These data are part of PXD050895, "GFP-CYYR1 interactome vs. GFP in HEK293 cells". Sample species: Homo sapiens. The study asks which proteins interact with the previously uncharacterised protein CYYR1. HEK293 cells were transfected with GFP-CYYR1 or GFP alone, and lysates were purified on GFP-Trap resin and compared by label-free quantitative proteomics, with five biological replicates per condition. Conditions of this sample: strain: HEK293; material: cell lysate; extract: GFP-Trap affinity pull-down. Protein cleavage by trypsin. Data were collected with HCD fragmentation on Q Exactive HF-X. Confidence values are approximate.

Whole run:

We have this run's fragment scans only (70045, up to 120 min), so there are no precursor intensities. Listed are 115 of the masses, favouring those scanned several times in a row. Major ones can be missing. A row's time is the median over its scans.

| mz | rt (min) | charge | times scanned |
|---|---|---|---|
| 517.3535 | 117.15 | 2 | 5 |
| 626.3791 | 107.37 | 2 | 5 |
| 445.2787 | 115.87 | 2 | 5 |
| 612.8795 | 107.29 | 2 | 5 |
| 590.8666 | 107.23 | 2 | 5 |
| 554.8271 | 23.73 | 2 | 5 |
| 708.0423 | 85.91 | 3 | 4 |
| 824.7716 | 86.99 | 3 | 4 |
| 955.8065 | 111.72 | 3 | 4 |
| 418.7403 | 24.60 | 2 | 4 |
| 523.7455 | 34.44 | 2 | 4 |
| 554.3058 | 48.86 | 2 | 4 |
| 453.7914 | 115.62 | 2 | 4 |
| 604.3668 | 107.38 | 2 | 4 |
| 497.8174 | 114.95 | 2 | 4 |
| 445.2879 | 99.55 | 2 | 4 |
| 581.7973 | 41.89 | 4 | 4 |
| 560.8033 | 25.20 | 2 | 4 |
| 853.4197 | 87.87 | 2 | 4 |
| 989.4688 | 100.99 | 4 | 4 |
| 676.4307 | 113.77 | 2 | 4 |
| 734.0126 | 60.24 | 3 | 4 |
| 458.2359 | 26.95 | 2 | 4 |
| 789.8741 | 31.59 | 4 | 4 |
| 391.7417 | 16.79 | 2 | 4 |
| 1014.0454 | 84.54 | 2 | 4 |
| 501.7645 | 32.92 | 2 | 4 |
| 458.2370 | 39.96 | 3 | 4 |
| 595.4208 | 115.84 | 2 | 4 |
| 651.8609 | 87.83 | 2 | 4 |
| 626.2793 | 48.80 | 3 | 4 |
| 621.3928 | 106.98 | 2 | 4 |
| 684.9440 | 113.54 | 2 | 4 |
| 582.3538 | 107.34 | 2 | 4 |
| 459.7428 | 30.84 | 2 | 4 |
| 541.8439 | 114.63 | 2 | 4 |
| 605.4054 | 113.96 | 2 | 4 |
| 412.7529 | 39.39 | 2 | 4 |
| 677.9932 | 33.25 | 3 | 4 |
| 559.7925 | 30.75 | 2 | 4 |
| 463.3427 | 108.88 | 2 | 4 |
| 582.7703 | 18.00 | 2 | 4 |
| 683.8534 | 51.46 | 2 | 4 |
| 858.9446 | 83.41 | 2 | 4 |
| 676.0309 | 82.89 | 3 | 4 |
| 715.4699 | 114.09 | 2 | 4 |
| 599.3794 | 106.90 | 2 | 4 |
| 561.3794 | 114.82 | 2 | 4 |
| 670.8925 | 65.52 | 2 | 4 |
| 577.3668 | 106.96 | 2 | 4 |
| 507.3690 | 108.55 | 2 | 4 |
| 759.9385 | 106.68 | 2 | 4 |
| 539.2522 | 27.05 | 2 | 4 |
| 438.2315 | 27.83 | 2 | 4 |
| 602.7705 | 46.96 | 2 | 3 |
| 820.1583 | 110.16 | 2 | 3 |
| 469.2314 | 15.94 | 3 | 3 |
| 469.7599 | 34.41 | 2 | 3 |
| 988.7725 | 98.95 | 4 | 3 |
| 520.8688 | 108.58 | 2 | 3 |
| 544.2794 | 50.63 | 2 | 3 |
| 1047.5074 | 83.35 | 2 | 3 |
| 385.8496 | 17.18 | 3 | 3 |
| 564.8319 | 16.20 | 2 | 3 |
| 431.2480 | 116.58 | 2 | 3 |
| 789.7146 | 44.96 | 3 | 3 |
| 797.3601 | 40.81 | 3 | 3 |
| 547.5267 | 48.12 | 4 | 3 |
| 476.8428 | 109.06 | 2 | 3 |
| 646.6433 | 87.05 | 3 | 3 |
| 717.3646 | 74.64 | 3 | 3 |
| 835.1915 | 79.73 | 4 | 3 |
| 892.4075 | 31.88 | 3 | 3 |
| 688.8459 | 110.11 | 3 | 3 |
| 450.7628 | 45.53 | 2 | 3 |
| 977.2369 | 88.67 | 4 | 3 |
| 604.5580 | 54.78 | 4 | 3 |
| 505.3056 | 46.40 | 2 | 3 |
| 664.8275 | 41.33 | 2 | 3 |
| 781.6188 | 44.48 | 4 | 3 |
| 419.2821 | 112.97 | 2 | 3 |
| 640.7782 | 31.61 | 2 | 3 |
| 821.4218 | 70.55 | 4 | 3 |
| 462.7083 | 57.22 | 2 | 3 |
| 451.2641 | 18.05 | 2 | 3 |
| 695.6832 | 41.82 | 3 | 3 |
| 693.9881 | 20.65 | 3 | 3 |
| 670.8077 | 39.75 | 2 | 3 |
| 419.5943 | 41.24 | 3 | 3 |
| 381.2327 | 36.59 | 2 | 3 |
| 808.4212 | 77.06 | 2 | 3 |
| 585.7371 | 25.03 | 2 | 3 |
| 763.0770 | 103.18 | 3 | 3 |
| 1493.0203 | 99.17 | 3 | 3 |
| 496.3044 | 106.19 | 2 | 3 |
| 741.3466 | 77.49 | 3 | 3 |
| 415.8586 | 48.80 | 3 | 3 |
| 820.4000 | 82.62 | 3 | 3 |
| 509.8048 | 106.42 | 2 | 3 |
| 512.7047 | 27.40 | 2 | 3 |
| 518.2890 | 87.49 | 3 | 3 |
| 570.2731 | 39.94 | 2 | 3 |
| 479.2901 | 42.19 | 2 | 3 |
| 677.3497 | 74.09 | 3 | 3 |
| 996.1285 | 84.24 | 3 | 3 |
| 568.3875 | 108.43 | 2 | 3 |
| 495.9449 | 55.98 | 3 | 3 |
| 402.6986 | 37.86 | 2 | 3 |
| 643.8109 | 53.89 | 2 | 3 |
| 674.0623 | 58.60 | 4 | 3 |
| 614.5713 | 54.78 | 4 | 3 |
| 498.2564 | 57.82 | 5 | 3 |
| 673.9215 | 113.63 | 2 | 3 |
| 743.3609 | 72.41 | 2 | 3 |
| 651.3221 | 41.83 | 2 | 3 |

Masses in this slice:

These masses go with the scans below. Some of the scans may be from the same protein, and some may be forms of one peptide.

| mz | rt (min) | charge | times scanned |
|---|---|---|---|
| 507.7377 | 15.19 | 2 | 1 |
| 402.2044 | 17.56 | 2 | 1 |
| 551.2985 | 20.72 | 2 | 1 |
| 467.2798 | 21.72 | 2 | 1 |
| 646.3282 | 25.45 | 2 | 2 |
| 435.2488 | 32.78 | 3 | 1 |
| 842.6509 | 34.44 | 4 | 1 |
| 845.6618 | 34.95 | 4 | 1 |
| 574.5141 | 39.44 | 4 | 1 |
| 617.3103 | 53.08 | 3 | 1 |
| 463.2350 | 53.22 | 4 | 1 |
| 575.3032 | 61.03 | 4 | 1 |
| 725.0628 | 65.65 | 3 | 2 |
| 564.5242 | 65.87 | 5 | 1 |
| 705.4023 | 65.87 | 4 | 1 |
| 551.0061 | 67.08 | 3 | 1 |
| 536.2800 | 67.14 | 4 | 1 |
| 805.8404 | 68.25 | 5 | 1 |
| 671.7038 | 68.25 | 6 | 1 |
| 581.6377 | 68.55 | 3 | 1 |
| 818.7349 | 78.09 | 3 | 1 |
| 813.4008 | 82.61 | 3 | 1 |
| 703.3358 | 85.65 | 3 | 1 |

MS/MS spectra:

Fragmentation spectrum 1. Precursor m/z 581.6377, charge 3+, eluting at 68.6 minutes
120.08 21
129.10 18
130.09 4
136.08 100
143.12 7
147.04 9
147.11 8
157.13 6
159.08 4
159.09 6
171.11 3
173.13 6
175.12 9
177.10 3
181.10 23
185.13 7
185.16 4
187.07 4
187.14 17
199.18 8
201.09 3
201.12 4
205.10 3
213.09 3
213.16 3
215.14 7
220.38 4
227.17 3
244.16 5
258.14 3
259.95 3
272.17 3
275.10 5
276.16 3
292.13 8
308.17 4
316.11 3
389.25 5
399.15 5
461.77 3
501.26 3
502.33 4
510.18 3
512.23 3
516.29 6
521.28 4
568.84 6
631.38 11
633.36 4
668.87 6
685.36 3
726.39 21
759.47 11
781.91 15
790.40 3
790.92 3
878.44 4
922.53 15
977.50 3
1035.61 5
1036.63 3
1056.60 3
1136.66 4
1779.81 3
Annotation: y1 +R = 175.12, y2 +T = 276.16, y3 +L = 389.25, y4 +I = 502.33, y5 +E = 631.38, y6 +K = 759.47, y7 +Y = 922.53, y7++ = 461.77, y8 +L = 1035.61, y9 +T = 1136.66, y9++ = 568.84, y10++ +E = 633.36, y11++ +A = 668.87, y12++ +D = 726.39, y13++ +Q = 790.40, b2 +YQ = 292.13, y13-NH3++ = 781.91, b2-NH3 = 275.10, internal-DA-CO = 159.08, internal-DA = 187.07, internal-TL-CO = 187.14, internal-IL-CO = 199.18, internal-AE = 201.09, internal-TL = 215.14, internal-IL = 227.17, internal-KE = 258.14, internal-DAE = 316.11, immonium Y = 136.08
Rank 1: YQDAETLYKEILTR
Posterior probability: 99%
Other contenders: none
Source protein: Kinesin light chain 2 (KLC2, Q9H0B6)

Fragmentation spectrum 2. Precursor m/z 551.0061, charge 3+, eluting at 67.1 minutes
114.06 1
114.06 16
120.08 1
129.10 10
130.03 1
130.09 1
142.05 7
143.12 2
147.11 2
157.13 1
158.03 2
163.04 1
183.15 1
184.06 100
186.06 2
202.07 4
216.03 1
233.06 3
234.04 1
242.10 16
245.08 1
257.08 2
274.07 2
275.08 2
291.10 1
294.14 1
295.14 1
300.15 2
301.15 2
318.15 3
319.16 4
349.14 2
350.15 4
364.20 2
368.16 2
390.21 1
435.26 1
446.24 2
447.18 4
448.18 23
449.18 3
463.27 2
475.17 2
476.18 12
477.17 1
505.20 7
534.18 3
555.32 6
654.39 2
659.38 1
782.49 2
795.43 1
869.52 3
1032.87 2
Annotation: y1 +K = 147.11, y3 +WG = 390.21, y6 +GVI = 659.38, y8 +PL = 869.52, y8++ = 435.26, b5 = 555.32, b6 +V = 654.39, b7 +K = 782.49, y1-H2O = 129.10, y1-NH3 = 130.09
Rank 1: RGLIDVKPLGVIWGK
Posterior probability: 90%
Other contenders: none
Source protein: Ubiquitin-like domain-containing CTD phosphatase 1 (UBLCP1, Q8WVY7)

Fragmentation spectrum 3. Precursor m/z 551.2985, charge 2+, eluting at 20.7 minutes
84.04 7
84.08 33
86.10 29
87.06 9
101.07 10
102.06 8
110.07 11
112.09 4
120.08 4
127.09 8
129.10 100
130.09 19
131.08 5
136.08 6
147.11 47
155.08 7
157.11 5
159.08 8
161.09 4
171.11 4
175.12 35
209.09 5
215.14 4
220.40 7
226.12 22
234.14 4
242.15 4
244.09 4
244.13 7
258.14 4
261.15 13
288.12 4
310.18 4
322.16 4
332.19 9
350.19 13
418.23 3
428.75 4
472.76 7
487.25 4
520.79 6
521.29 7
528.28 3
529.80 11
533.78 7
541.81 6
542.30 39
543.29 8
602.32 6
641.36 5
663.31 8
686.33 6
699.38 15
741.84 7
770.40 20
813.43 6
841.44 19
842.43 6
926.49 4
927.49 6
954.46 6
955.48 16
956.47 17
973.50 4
Annotation: y1 +K = 147.11, y2 +N = 261.15, y3 +A = 332.19, b4 = 528.28, b5 +L = 641.36, b6 +E = 770.40, b7 +A = 841.44, b8 +N = 955.48, y1-H2O = 129.10, y1-NH3 = 130.09, y2-NH3 = 244.13, y7-NH3 = 842.43, a2 = 215.14, a8 = 927.49, precursor-H2O++ = 542.30, immonium E-H2O = 84.04, immonium K-NH3 = 84.08, immonium L/I = 86.10, immonium N = 87.06, immonium E = 102.06, immonium R-NH3 = 112.09
Rank 1: LERELEANK
Posterior probability: 99%
Other contenders: none
Source protein: Golgi-associated PDZ and coiled-coil motif-containing protein (GOPC, Q9HD26)

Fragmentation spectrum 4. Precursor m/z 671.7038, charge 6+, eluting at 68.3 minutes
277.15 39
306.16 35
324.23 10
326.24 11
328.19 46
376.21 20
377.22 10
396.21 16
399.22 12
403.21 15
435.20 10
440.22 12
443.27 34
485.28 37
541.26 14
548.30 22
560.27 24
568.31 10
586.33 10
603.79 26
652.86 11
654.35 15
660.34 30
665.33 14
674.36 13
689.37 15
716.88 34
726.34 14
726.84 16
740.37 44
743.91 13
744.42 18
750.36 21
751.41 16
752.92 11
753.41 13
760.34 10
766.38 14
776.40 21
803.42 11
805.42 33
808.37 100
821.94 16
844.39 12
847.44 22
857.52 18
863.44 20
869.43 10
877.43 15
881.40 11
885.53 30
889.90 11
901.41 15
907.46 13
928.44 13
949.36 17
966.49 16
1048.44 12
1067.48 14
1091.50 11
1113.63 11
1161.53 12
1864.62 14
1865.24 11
Annotation: y7 = 740.37, y8 +H = 877.43, y11++ +SEI = 603.79, y12++ +I = 660.34, y13++ +L = 716.88, y15++ +PI = 821.94, y15+++ = 548.30, y23+++ = 803.42, b3 +VLL = 326.24, b12++ = 652.86, b14++ +IS = 752.92, y4-H2O = 440.22, b14-H2O++ = 743.91, internal-PIL = 324.23
Rank 1: VLLLKEDHEGLGISITGGKEHGVPILISEIHPGQPADR
Posterior probability: 90%
Other contenders: none
Source protein: Golgi-associated PDZ and coiled-coil motif-containing protein (GOPC, Q9HD26)

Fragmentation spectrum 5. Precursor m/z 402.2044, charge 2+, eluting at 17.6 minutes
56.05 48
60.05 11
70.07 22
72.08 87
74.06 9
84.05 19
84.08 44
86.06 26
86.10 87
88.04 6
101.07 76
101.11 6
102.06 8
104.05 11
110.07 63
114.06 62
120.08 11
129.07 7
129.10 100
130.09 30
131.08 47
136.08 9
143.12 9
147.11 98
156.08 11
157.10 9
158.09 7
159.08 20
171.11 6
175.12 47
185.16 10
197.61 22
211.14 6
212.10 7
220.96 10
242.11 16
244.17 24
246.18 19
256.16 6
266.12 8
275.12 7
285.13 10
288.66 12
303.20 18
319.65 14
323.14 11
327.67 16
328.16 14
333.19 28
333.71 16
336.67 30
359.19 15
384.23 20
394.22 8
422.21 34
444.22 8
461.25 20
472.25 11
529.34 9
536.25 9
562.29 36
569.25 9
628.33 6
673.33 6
Annotation: y1 +R = 175.12, y3 +GT = 333.19, y4 +Q = 461.25, y5 +T = 562.29, b1 +[+42.0106]-A = 114.06, b2 +Q = 242.11, y1-NH3 = 158.09, y4-NH3 = 444.22, y6-NH3 = 673.33, y6-H2O++ = 336.67, a1 = 86.06, immonium T = 74.06, immonium Q-NH3 = 84.05, immonium Q = 101.07
Rank 1: [+42.0106]-AQTQGTR
Posterior probability: 99%
Other contenders: none
Source protein: Histone deacetylase 1 (HDAC1, Q13547)

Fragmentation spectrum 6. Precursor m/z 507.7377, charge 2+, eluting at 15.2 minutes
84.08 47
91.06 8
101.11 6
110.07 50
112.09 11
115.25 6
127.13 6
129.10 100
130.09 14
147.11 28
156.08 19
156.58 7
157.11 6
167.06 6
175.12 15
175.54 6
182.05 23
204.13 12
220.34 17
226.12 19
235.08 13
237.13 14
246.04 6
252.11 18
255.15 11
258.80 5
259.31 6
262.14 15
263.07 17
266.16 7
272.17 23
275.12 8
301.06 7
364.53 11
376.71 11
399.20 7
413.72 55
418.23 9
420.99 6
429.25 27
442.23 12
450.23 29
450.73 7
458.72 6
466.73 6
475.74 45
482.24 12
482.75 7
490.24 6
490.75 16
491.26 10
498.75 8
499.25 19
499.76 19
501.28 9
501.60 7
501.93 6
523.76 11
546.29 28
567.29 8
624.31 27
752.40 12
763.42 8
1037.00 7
Annotation: y1 +K = 147.11, y2 +D = 262.14, y3 +H = 399.20, y5 +PA = 567.29, y6 +G = 624.31, y7 +K = 752.40, y7++ = 376.71, y8++ +M[+15.9949] = 450.23, b2 +DM[+15.9949] = 263.07, y1-H2O = 129.10, y1-NH3 = 130.09, y8-CH4SO++ = 418.23, precursor-CH4SO++ = 475.74, internal-GPA = 226.12, immonium K-NH3 = 84.08, immonium K = 101.11, immonium H = 110.07
Rank 1: DM[+15.9949]KGPAHDK
Posterior probability: 99%
Other contenders: none
Source protein: Golgi-associated PDZ and coiled-coil motif-containing protein (GOPC, Q9HD26)

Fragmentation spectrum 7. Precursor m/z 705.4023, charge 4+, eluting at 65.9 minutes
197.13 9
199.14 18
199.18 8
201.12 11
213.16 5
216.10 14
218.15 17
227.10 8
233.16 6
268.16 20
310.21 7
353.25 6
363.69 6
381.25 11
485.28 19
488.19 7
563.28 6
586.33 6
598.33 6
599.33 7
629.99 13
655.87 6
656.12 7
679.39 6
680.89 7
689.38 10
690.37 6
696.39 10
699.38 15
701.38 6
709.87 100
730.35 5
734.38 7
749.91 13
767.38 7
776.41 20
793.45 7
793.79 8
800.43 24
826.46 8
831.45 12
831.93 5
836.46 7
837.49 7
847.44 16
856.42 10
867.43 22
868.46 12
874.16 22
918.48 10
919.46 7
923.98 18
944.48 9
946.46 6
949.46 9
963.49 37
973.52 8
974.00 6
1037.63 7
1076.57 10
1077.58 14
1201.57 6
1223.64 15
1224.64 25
Annotation: y2 +AK = 218.15, y7 = 837.49, y20+++ = 793.45, y21+++ +E = 836.46, y22+++ +L = 874.16, y22++++ = 655.87, b2 +VV = 199.14, y2-NH3 = 201.12, y22++++ iso1 = 656.12
Rank 1: VVLEKEVHDQLLQLHSIQLQLHAK
Posterior probability: 60%
Other contenders: none
Source protein: Golgi-associated PDZ and coiled-coil motif-containing protein (GOPC, Q9HD26), if the peptide is right
Likely co-fragmented peptide: SGAWDESGVFIYTTSNHIK [z=3] - b3 = 216.10, y5 = 598.33, y6 = 699.38, y7 = 800.43, y8 = 963.49, y9 = 1076.57, y10 = 1223.64

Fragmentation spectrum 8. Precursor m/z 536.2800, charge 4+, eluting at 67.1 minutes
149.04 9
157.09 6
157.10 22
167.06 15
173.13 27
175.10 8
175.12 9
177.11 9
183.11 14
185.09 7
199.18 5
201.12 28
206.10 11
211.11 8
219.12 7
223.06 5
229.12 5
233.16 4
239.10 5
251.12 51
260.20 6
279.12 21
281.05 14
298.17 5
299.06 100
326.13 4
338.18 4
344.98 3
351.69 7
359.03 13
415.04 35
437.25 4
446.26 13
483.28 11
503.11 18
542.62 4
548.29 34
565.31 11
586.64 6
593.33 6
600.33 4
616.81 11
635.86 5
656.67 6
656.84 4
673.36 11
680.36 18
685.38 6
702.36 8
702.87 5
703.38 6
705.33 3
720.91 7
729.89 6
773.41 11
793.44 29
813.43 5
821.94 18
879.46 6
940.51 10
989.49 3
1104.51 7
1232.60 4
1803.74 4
Annotation: y1 +R = 175.12, y2 +Y = 338.18, y3 +V = 437.25, y4 +Q = 565.31, y5 +H = 702.36, y5++ = 351.69, y7 +TW = 989.49, y8 +D = 1104.51, y9 +K = 1232.60, y9++ = 616.81, y10++ +I = 673.36, y11++ +L = 729.89, y12++ +S = 773.41, y13++ +P = 821.94, y13+++ = 548.29, y14++ +D = 879.46, y14+++ = 586.64, b2 +GV = 157.10, b17+++ = 656.67, y13-NH3++ = 813.43, internal-PSL = 298.17
Rank 1: GVEVDPSLIKDTWHQVYR
Posterior probability: 99%
Other contenders: none
Source protein: Dynamin-like GTPase OPA1, mitochondrial (OPA1, O60313)

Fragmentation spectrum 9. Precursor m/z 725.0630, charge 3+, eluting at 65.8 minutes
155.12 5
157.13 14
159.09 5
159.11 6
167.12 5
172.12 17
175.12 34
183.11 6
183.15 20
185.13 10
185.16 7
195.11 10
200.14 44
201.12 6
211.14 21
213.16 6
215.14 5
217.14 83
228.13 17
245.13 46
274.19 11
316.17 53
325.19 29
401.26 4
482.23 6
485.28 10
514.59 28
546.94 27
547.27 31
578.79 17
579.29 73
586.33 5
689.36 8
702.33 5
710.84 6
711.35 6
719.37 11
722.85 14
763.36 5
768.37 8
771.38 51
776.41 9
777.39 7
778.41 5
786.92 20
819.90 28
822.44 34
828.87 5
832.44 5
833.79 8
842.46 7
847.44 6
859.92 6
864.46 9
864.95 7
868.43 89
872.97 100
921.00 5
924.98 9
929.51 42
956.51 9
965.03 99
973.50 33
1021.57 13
Annotation: y1 +R = 175.12, y2 +V = 274.19, y6 = 719.37, y7 +L = 832.44, y13++ = 786.92, y14++ +A = 822.44, y15++ +T = 872.97, y17++ +AI = 965.03, y18++ +L = 1021.57, b2 +ML = 245.13, b3 +A = 316.17, b9 = 929.51, y6-NH3 = 702.33, y13-NH3++ = 778.41, y15-NH3++ = 864.46, y16-NH3++ = 921.00, y17-NH3++ = 956.51, a2 = 217.14, internal-LA-CO = 157.13, internal-LA = 185.13, internal-IT = 215.14, internal-NTLR = 485.28
Rank 1: MLAITANTLRQQLTNTEVR
Posterior probability: 99%
Other contenders: none
Source protein: Dynamin-like GTPase OPA1, mitochondrial (OPA1, O60313)

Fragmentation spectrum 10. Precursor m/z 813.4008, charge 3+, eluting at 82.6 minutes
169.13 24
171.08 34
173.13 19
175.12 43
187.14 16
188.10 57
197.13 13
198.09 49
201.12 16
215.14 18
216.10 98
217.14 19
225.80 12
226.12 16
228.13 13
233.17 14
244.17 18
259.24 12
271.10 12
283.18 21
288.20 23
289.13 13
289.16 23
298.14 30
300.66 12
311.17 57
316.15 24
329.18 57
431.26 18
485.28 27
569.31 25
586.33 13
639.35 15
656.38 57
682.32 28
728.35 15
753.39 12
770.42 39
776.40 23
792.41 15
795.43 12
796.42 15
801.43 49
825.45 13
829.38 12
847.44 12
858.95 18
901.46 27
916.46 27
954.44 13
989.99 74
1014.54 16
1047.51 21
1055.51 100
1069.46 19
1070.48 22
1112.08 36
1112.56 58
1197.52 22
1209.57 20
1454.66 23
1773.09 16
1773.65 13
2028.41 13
Annotation: y4 = 431.26, y6 +PQ = 656.38, y7 +N = 770.42, y8 +M = 901.46, y9 +L = 1014.54, y14++ = 801.43, y15++ +D = 858.95, y16++ +D = 916.46, y17++ +F = 989.99, y18++ +M = 1055.51, b2 +NT = 216.10, b3 +I = 329.18, y6-NH3 = 639.35, y7-NH3 = 753.39, b2-H2O = 198.09, b3-H2O = 311.17, a2 = 188.10, internal-TI-CO = 187.14, internal-TI-H2O = 197.13, internal-TI = 215.14, internal-PQ = 226.12
Rank 1: NTIMFDDIGRNFLMNPQNGLK
Posterior probability: 99%
Other contenders: none
Source protein: Ubiquitin-like domain-containing CTD phosphatase 1 (UBLCP1, Q8WVY7)

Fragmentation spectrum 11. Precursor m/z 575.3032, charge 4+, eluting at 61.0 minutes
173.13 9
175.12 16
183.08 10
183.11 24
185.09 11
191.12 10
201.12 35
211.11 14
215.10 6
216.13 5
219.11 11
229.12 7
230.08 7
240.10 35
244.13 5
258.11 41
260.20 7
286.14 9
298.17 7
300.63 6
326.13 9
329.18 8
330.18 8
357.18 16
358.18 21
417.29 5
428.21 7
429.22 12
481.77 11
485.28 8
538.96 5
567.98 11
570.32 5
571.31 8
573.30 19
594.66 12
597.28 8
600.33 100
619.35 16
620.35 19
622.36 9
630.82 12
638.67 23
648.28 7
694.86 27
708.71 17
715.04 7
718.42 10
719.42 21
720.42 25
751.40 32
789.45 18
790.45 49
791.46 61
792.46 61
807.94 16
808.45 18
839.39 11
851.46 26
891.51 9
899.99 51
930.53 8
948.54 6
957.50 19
Compared with scan 8, this peptide measures about 156.09 Da heavier. Shared peaks include that scan's y1. Shifted by that mass, divided by the ion's charge: that scan's b17+++ to 708.71 (b18+++ here), y9++ to 694.86 (y10++ here), y10++ to 751.40 (y11++ here), y11++ to 807.94 (y12++ here), y12++ to 851.46 (y13++ here).
Annotation: y1 +R = 175.12, y8++ = 573.30, y9++ +D = 630.82, y10++ +K = 694.86, y11++ +I = 751.40, y12++ +L = 807.94, y12+++ = 538.96, y13++ +S = 851.46, y13+++ = 567.98, y14++ +P = 899.99, y14+++ = 600.33, y15++ +D = 957.50, y15+++ = 638.67, b3 +GVE = 286.14, b6 +VDP = 597.28, b18+++ = 708.71, internal-PSL = 298.17, y12++ iso1 = 808.45
Rank 1: GVEVDPSLIKDTWHQVYRR
Posterior probability: 99%
Other contenders: none
Source protein: Dynamin-like GTPase OPA1, mitochondrial (OPA1, O60313)

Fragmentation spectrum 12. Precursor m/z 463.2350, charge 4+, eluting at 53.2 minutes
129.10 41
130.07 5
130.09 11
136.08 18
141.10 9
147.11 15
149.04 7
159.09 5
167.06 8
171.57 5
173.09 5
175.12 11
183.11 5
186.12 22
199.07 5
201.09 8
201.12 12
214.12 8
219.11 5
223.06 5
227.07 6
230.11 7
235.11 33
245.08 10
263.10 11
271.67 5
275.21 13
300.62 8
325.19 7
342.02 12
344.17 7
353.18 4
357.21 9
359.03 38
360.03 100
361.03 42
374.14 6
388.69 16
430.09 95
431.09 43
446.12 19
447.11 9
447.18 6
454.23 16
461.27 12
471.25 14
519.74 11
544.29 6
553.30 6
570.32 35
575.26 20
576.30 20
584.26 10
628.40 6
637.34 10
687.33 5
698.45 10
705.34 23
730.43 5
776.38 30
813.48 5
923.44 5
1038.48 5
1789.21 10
Annotation: y1 +K = 147.11, y2 +K = 275.21, y4 +GE = 461.27, y5 +D = 576.30, y6 +E = 705.34, y6++ = 353.18, y7 +A = 776.38, y7++ = 388.69, y8 +F = 923.44, y9 +D = 1038.48, y9++ = 519.74, y10++ +E = 584.26, b2 +NV = 214.12, b4 +KE = 471.25, b5 +V = 570.32, y1-H2O = 129.10, y1-NH3 = 130.09, y6-H2O = 687.33, y6-H2O++ = 344.17, y10-H2O++ = 575.26, b3-NH3 = 325.19, b4-NH3 = 454.23, b5-NH3 = 553.30, a2 = 186.12, internal-VKE = 357.21
Rank 1: NVKEVLEDFAEDGEKK
Posterior probability: 99%
Other contenders: none
Source protein: Dynamin-like GTPase OPA1, mitochondrial (OPA1, O60313)

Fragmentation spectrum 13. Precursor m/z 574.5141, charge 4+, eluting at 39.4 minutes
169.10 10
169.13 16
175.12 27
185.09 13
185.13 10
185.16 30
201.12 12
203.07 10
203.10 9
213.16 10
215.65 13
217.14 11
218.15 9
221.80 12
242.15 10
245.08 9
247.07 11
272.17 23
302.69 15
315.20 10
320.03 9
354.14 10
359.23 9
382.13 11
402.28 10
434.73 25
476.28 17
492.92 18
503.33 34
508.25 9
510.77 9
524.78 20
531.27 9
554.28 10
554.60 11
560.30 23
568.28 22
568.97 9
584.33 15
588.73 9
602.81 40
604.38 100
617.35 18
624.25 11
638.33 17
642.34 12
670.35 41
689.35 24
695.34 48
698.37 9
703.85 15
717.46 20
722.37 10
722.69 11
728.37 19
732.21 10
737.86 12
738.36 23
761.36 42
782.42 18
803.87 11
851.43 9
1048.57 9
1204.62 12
Annotation: y3 +VRK = 402.28, y4 +T = 503.33, y5 +T = 604.38, y5++ = 302.69, y6 +I = 717.46, y6++ = 359.23, y9 +SDE = 1048.57, y9++ = 524.78, y10++ +A = 560.30, y12++ +YL = 698.37, y14++ +PA = 782.42, b5 = 732.21, b9++ = 588.73, b10++ +A = 624.25, b2-NH3 = 320.03
Rank 1: C[+119.0041]NEEHPAYLASDEITTVRK
Posterior probability: 40%
Other contenders: none
Source protein: Dynamin-like GTPase OPA1, mitochondrial (OPA1, O60313), if the peptide is right

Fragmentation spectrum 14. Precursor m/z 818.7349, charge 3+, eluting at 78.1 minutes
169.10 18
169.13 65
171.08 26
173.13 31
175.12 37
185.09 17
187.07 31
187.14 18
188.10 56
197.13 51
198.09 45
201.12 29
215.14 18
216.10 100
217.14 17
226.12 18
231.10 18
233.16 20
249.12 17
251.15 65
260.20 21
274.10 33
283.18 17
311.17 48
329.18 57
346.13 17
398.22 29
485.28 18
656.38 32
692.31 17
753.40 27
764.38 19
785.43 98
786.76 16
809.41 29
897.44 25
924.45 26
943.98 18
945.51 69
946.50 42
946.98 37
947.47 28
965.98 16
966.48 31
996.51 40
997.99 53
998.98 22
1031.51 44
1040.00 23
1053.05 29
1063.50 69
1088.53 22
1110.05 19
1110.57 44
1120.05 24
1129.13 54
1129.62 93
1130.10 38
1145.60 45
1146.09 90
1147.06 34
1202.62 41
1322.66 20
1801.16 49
Compared with scan 10, the neutral mass is about 16.00 Da heavier. Shared peaks include that scan's b2, b3 and y6. Moved by the same mass, divided by the ion's charge: that scan's y16++ to 924.45, y17++ to 997.99, y18++ to 1063.50.
Annotation: y2 +LK = 260.20, y6 = 656.38, y16++ = 924.45, y17++ +F = 997.99, y18++ +M = 1063.50, y19++ +I = 1120.05, b2 +NT = 216.10, b3 +I = 329.18, y7-NH3 = 753.40, y18-CH4SO++ = 1031.51, b2-H2O = 198.09, b3-H2O = 311.17, a2 = 188.10
Rank 1: NTIMFDDIGRNFLM[+15.9949]NPQNGLK
Posterior probability: 90%
Other contenders: none
Source protein: Ubiquitin-like domain-containing CTD phosphatase 1 (UBLCP1, Q8WVY7)

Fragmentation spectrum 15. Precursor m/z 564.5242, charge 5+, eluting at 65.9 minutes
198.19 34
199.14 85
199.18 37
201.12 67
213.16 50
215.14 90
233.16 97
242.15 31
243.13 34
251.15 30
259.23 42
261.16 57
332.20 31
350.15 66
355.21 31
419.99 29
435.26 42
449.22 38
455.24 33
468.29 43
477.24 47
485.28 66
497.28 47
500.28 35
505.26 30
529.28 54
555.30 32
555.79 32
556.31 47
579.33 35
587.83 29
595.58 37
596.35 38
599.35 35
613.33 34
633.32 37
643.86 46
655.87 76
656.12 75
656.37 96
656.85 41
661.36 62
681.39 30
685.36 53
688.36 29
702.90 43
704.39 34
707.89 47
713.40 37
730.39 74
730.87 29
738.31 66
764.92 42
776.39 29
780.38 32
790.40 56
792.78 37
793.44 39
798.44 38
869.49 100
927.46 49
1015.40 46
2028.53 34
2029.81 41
Annotation: y3 +HAK = 355.21, y4 +L = 468.29, y5 +Q = 596.35, y10++ = 587.83, y20+++ = 793.44, b2 +VV = 199.14, y2-NH3 = 201.12, y5-NH3 = 579.33, b6-NH3 = 681.39
Rank 1: VVLEKEVHDQLLQLHSIQLQLHAK
Posterior probability: 90%
Other contenders: none
Source protein: Golgi-associated PDZ and coiled-coil motif-containing protein (GOPC, Q9HD26)

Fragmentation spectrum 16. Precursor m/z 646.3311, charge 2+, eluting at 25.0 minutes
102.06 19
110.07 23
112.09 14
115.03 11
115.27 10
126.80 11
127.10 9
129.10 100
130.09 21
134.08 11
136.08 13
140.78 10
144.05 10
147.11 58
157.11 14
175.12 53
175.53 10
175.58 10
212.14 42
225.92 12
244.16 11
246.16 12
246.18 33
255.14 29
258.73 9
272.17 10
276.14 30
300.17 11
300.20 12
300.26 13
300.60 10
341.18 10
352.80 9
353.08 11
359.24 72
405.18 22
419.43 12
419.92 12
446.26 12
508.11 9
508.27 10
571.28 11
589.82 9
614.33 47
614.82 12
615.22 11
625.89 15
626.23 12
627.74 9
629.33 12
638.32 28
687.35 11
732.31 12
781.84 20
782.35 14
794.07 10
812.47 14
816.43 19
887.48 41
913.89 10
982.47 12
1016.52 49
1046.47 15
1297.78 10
Annotation: y1 +K = 147.11, y2 +V = 246.18, y4 +AE = 446.26, y7 +QLE = 816.43, y8 +A = 887.48, y9 +E = 1016.52, b2 +M[+15.9949]K = 276.14, b3 +E = 405.18, b9 = 1046.47, y1-H2O = 129.10, y1-NH3 = 130.09, b2-CH4SO = 212.14, b3-CH4SO = 341.18, b9-CH4SO = 982.47, precursor-CH4SO++ = 614.33, immonium E = 102.06
Rank 1: M[+15.9949]KEAQLEAEVK
Posterior probability: 99%
Other contenders: none
Source protein: Golgi-associated PDZ and coiled-coil motif-containing protein (GOPC, Q9HD26)

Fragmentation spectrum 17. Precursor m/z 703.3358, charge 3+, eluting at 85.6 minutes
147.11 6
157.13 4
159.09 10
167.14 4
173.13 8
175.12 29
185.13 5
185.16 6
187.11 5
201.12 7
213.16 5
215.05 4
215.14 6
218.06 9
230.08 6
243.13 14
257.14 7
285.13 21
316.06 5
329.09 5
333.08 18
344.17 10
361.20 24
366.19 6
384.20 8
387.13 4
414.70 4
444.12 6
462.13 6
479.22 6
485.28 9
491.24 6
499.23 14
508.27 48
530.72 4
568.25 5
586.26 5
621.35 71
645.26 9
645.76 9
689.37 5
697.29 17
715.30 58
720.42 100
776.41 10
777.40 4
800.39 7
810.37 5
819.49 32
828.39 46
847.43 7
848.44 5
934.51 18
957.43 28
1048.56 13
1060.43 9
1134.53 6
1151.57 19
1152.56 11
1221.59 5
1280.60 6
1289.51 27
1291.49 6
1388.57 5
Annotation: y1 +R = 175.12, y2 +W = 361.20, y3 +F = 508.27, y4 +L = 621.35, y5 +V = 720.42, y6 +V = 819.49, y7 +D = 934.51, y8 +N = 1048.56, y9 +C = 1151.57, y10 +E = 1280.60, b2 +HF = 285.13, b3 +V = 384.20, b4 +D = 499.23, b5 +S = 586.26, b6 +E = 715.30, b7 +L = 828.39, b7++ = 414.70, b8 +E = 957.43, b8++ = 479.22, b9 +C = 1060.43, b9++ = 530.72, b11 +ND = 1289.51, b11++ = 645.26, b12 +V = 1388.57, y2-NH3 = 344.17, y3-NH3 = 491.24, y9-NH3 = 1134.53, b3-H2O = 366.19, b5-H2O = 568.25, b6-H2O = 697.29, b7-H2O = 810.37, a2 = 257.14, a7 = 800.39, internal-VL-CO = 185.16, internal-VL = 213.16, internal-EL-CO = 215.14, internal-CN = 218.06, internal-ND = 230.08, internal-EL = 243.13, internal-CND = 333.08, internal-ECND = 462.13, immonium W = 159.09, b11++ iso1 = 645.76
Rank 1: HFVDSELECNDVVLFWR
Posterior probability: 99%
Other contenders: none
Source protein: Dynamin-like GTPase OPA1, mitochondrial (OPA1, O60313)

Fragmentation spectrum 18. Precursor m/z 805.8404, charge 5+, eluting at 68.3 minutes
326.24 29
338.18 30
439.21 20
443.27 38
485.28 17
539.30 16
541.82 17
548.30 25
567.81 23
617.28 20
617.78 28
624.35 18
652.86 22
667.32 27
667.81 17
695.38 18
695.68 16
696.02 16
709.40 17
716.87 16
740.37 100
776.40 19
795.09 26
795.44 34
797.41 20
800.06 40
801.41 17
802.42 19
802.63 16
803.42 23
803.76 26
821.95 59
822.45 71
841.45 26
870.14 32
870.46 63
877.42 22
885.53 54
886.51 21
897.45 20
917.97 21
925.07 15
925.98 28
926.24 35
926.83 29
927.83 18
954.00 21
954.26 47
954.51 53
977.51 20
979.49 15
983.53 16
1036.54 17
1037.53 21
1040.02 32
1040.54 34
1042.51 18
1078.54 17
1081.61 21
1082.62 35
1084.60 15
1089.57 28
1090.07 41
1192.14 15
The same neutral mass as scan 4, at another charge and at about the same time. The peaks in common include scan 4's b3, b12++, y7, y8, y13++, y15++, y15+++ and y23+++.
Annotation: y7 = 740.37, y8 +H = 877.42, y8++ = 439.21, y13++ = 716.87, y15++ +PI = 821.95, y15+++ = 548.30, y23+++ = 803.42, y25+++ +SI = 870.14, y27+++ +GI = 926.83, y29+++ +GL = 983.53, b3 +VLL = 326.24, b9++ = 539.30, b10++ +G = 567.81, b11++ +L = 624.35, b12++ +G = 652.86, b13++ +I = 709.40, b23++ = 1192.14, b23+++ = 795.09, precursor-NH3^5 = 802.42, y15++ iso1 = 822.45
Rank 1: VLLLKEDHEGLGISITGGKEHGVPILISEIHPGQPADR
Posterior probability: 90%
Other contenders: none
Source protein: Golgi-associated PDZ and coiled-coil motif-containing protein (GOPC, Q9HD26)

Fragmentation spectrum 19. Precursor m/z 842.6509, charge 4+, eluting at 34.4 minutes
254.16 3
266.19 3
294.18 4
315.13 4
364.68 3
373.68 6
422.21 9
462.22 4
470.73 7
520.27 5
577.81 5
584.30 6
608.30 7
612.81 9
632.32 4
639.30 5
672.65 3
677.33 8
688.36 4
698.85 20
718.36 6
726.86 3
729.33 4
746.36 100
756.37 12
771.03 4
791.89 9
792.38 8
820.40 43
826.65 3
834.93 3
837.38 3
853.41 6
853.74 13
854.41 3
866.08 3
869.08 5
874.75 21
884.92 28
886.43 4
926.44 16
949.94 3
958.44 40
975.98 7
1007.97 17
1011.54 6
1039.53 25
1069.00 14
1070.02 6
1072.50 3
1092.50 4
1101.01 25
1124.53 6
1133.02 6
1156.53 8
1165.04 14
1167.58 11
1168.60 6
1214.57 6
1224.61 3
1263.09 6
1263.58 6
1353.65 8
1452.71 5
Annotation: y11++ = 577.81, y13++ +NQ = 698.85, y14++ +D = 756.37, y15++ +A = 791.89, y16++ +G = 820.40, y17++ +E = 884.92, y18++ +M[+15.9949] = 958.44, y18+++ = 639.30, y19++ +V = 1007.97, y20++ +E = 1072.50, y21++ +G = 1101.01, y22++ +Q = 1165.04, y23++ +V = 1214.57, y24++ +P = 1263.09, y25+++ +P = 874.75, b2 +RP = 254.16, b5 +QYS = 632.32, b6 +N = 746.36, b6++ = 373.68, b7++ +P = 422.21, b8++ +P = 470.73, b9 +V = 1039.53, b9++ = 520.27, b10 +Q = 1167.58, b10++ = 584.30, b11 +G = 1224.61, b11++ = 612.81, b12 +E = 1353.65, b12++ = 677.33, b13 +V = 1452.71, b13++ = 726.86, y18-CH4SO++ = 926.44, y18-NH3++ = 949.94, y19-CH4SO++ = 975.98, y21-CH4SO++ = 1069.00, y21-NH3++ = 1092.50, y22-NH3++ = 1156.53, b6-NH3 = 729.33, b6-H2O++ = 364.68, b8-NH3++ = 462.22, b13-NH3++ = 718.36, a9 = 1011.54, precursor-CH4SO++++ = 826.65, internal-PPV = 294.18, internal-QGE = 315.13, internal-PPVQGE = 608.30
Rank 1: RPQYSNPPVQGEVM[+15.9949]EGADNQGAGEQGRPVRQ
Posterior probability: 99%
Other contenders: none
Source protein: Y-box-binding protein 1 (YBX1, P67809)

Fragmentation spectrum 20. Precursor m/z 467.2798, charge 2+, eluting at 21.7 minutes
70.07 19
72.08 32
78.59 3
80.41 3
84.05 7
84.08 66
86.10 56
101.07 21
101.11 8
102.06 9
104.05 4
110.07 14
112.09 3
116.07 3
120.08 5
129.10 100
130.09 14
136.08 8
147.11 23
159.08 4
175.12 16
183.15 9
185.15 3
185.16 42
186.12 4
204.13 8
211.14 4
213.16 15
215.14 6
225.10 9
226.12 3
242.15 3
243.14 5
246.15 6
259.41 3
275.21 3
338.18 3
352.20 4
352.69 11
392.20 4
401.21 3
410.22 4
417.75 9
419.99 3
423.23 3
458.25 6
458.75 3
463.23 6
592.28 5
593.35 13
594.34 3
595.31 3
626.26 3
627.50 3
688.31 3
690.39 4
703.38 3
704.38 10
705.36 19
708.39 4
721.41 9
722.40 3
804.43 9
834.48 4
Annotation: y1 +K = 147.11, y2 +K = 275.21, y5 +GFN = 593.35, y6 +Q = 721.41, y7 +L = 834.48, y7++ = 417.75, b2 +VL = 213.16, y1-H2O = 129.10, y1-NH3 = 130.09, y6-NH3 = 704.38, y6-NH3++ = 352.69, a2 = 185.16, immonium V = 72.08, immonium Q-NH3 = 84.05, immonium K-NH3 = 84.08, immonium L/I = 86.10, immonium Q = 101.07, immonium K = 101.11, immonium F = 120.08
Rank 1: VLQGFNKK
Posterior probability: 99%
Other contenders: none
Source protein: Golgi-associated PDZ and coiled-coil motif-containing protein (GOPC, Q9HD26)
Likely co-fragmented peptide: KVLEAGMGK [z=2] - y2 = 204.13, y4 = 392.20, y5 = 463.23, y6 = 592.28, y7 = 705.36, y8 = 804.43

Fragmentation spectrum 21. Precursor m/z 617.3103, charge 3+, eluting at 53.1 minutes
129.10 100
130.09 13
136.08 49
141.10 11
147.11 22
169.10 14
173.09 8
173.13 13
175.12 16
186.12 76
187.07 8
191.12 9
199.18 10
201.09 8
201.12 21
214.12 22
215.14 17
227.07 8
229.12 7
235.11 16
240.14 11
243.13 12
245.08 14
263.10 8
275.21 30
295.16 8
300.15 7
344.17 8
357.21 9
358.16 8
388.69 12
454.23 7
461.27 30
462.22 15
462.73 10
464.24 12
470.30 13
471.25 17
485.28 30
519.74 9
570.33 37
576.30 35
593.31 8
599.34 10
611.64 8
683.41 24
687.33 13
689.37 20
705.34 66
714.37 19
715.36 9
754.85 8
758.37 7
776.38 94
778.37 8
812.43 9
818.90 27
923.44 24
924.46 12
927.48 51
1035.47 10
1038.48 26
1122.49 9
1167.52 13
The same neutral mass as scan 12, in a different charge state and at about the same time. Shared peaks include that scan's y4, y5, y6, y7, y7++, y8, y9 and y9++.
Annotation: y1 +K = 147.11, y2 +K = 275.21, y4 +GE = 461.27, y5 +D = 576.30, y6 +E = 705.34, y7 +A = 776.38, y7++ = 388.69, y8 +F = 923.44, y9 +D = 1038.48, y9++ = 519.74, y10 +E = 1167.52, y13++ +EVL = 754.85, y14++ +K = 818.90, b2 +NV = 214.12, b4 +KE = 471.25, b5 +V = 570.33, b6 +L = 683.41, b8 +ED = 927.48, b8++ = 464.24, y1-H2O = 129.10, y1-NH3 = 130.09, y6-H2O = 687.33, y6-H2O++ = 344.17, y7-H2O = 758.37, b4-NH3 = 454.23, a2 = 186.12, precursor-NH3+++ = 611.64, internal-AE-CO = 173.09, internal-GE = 187.07, internal-AE = 201.09, internal-EV-CO = 201.12, internal-LE-CO = 215.14, internal-ED-H2O = 227.07, internal-EV = 229.12, internal-DF-CO = 235.11, internal-LE = 243.13, internal-ED = 245.08, internal-DF = 263.10, internal-VKE = 357.21, internal-LED = 358.16, internal-KEVL = 470.30
Rank 1: NVKEVLEDFAEDGEKK
Posterior probability: 99%
Other contenders: none
Source protein: Dynamin-like GTPase OPA1, mitochondrial (OPA1, O60313)

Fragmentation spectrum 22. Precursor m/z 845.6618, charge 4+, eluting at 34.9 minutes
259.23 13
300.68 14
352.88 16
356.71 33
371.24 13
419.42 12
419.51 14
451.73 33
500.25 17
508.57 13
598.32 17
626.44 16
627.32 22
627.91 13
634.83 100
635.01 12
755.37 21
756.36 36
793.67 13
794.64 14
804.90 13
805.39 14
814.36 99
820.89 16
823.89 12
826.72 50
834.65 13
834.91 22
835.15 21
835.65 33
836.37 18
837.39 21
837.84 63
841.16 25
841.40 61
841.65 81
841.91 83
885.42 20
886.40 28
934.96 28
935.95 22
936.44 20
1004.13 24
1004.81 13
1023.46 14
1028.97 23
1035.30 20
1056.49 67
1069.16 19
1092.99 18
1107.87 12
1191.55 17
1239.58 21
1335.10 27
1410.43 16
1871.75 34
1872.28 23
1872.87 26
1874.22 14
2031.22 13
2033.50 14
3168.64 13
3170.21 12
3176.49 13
Annotation: y3 +PVR = 371.24, y6++ +QGR = 356.71, y12++ = 634.83, y15++ +GAD = 756.36, y16++ +E = 820.89, y17++ +M = 886.40, y18++ +V = 935.95, y20++ +GE = 1028.97, y21++ +Q = 1092.99, y24++ +PPV = 1239.58, y24+++ = 826.72, b7++ = 451.73, b8++ +P = 500.25, b10++ +PV = 598.32, b13++ +QGE = 755.37, b14++ +V = 804.90, b16++ +ME = 934.96, b19++ +GAD = 1056.49, b30+++ = 1069.16, b7-NH3 = 885.42, precursor-H2O++++ = 841.16, precursor-NH3++++ = 841.40, precursor-NH3++++ iso1 = 841.65, precursor-NH3++++ iso2 = 841.91
Rank 1: RRPQYSNPPVQGEVMEGADNQGAGEQGRPVR
Posterior probability: 90%
Other contenders: none
Source protein: Y-box-binding protein 1 (YBX1, P67809)

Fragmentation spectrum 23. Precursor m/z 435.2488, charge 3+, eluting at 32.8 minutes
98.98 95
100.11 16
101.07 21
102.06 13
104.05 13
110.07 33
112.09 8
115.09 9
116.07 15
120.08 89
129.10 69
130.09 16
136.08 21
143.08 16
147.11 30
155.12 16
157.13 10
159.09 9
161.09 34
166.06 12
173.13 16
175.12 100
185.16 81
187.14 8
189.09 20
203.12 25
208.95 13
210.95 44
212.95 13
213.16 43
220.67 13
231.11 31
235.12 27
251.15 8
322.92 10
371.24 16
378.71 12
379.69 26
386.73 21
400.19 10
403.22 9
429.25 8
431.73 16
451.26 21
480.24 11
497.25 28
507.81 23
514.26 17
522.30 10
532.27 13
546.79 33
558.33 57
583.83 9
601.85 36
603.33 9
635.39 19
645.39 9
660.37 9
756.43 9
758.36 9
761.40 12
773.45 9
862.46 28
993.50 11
Annotation: y1 +R = 175.12, y7++ = 451.26, y8++ +L = 507.81, y9++ +T = 558.33, y10++ +S = 601.85, b2 +TS = 189.09, b4 +TL = 403.22, y6-NH3 = 756.43, a2 = 161.09, precursor-H2O+++ = 429.25, immonium Q = 101.07, immonium E = 102.06, immonium R-NH3 = 112.09
Rank 1: TSTLQTVRIER
Posterior probability: 95%
Other contenders: none
Source protein: NOP protein chaperone 1 (NOPCHAP1, Q8N5I9)
Likely co-fragmented peptide: VIVMTTKEVER [z=3] - b2 = 213.16, y4 = 532.27, y5 = 660.37, b7 = 773.45, y7 = 862.46, y8 = 993.50

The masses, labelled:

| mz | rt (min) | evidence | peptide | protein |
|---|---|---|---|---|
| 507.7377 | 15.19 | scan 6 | DM[+15.9949]KGPAHDK | GOPC |
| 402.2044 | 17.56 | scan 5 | [+42.0106]-AQTQGTR | HDAC1 |
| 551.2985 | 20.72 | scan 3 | LERELEANK | GOPC |
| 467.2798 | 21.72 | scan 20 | VLQGFNKK | GOPC |
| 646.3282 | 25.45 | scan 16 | M[+15.9949]KEAQLEAEVK | GOPC |
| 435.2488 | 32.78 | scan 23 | TSTLQTVRIER | NOPCHAP1 |
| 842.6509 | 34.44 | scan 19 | RPQYSNPPVQGEVM[+15.9949]EGADNQGAGEQGRPVRQ | YBX1 |
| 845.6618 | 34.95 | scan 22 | RRPQYSNPPVQGEVMEGADNQGAGEQGRPVR | YBX1 |
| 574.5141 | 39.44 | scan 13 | C[+119.0041]NEEHPAYLASDEITTVRK (only a guess) | OPA1, if the peptide is right |
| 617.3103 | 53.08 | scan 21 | NVKEVLEDFAEDGEKK | OPA1 |
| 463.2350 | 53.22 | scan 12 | NVKEVLEDFAEDGEKK | OPA1 |
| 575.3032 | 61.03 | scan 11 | GVEVDPSLIKDTWHQVYRR | OPA1 |
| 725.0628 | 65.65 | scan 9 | MLAITANTLRQQLTNTEVR | OPA1 |
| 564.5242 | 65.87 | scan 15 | VVLEKEVHDQLLQLHSIQLQLHAK | GOPC |
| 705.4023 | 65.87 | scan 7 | VVLEKEVHDQLLQLHSIQLQLHAK (uncertain) | GOPC, if the peptide is right |
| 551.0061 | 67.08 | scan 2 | RGLIDVKPLGVIWGK | UBLCP1 |
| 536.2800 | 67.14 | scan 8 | GVEVDPSLIKDTWHQVYR | OPA1 |
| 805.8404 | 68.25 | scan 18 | VLLLKEDHEGLGISITGGKEHGVPILISEIHPGQPADR | GOPC |
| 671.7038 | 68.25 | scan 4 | VLLLKEDHEGLGISITGGKEHGVPILISEIHPGQPADR | GOPC |
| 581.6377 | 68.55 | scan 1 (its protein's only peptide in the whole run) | YQDAETLYKEILTR | KLC2 (rests on one peptide) |
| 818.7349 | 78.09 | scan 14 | NTIMFDDIGRNFLM[+15.9949]NPQNGLK | UBLCP1 |
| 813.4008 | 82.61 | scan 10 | NTIMFDDIGRNFLMNPQNGLK | UBLCP1 |
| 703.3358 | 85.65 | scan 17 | HFVDSELECNDVVLFWR | OPA1 |

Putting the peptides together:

- Scans 2, 10 and 14: 2 peptides of Ubiquitin-like domain-containing CTD phosphatase 1 (UBLCP1, Q8WVY7). These scans cover residues 224-238 and 247-267 of its 318 residues.
- Scans 3, 4, 6, 15, 16, 18 and 20: 6 peptides of Golgi-associated PDZ and coiled-coil motif-containing protein (GOPC, Q9HD26). These scans cover residues 113-136, 158-166, 170-180, 227-235, 289-326 and 417-424 of its 462 residues. Scan 7 may belong here too.
- Scans 8, 9, 11, 12, 17 and 21: 5 peptides of Dynamin-like GTPase OPA1, mitochondrial (OPA1, O60313). These scans cover residues 825-843, 866-882, 886-904 and 909-924 of its 960 residues. Scan 13 may belong here too.
- Scans 19 and 22: 2 peptides of Y-box-binding protein 1 (YBX1, P67809). These scans cover residues 204-235 of its 324 residues.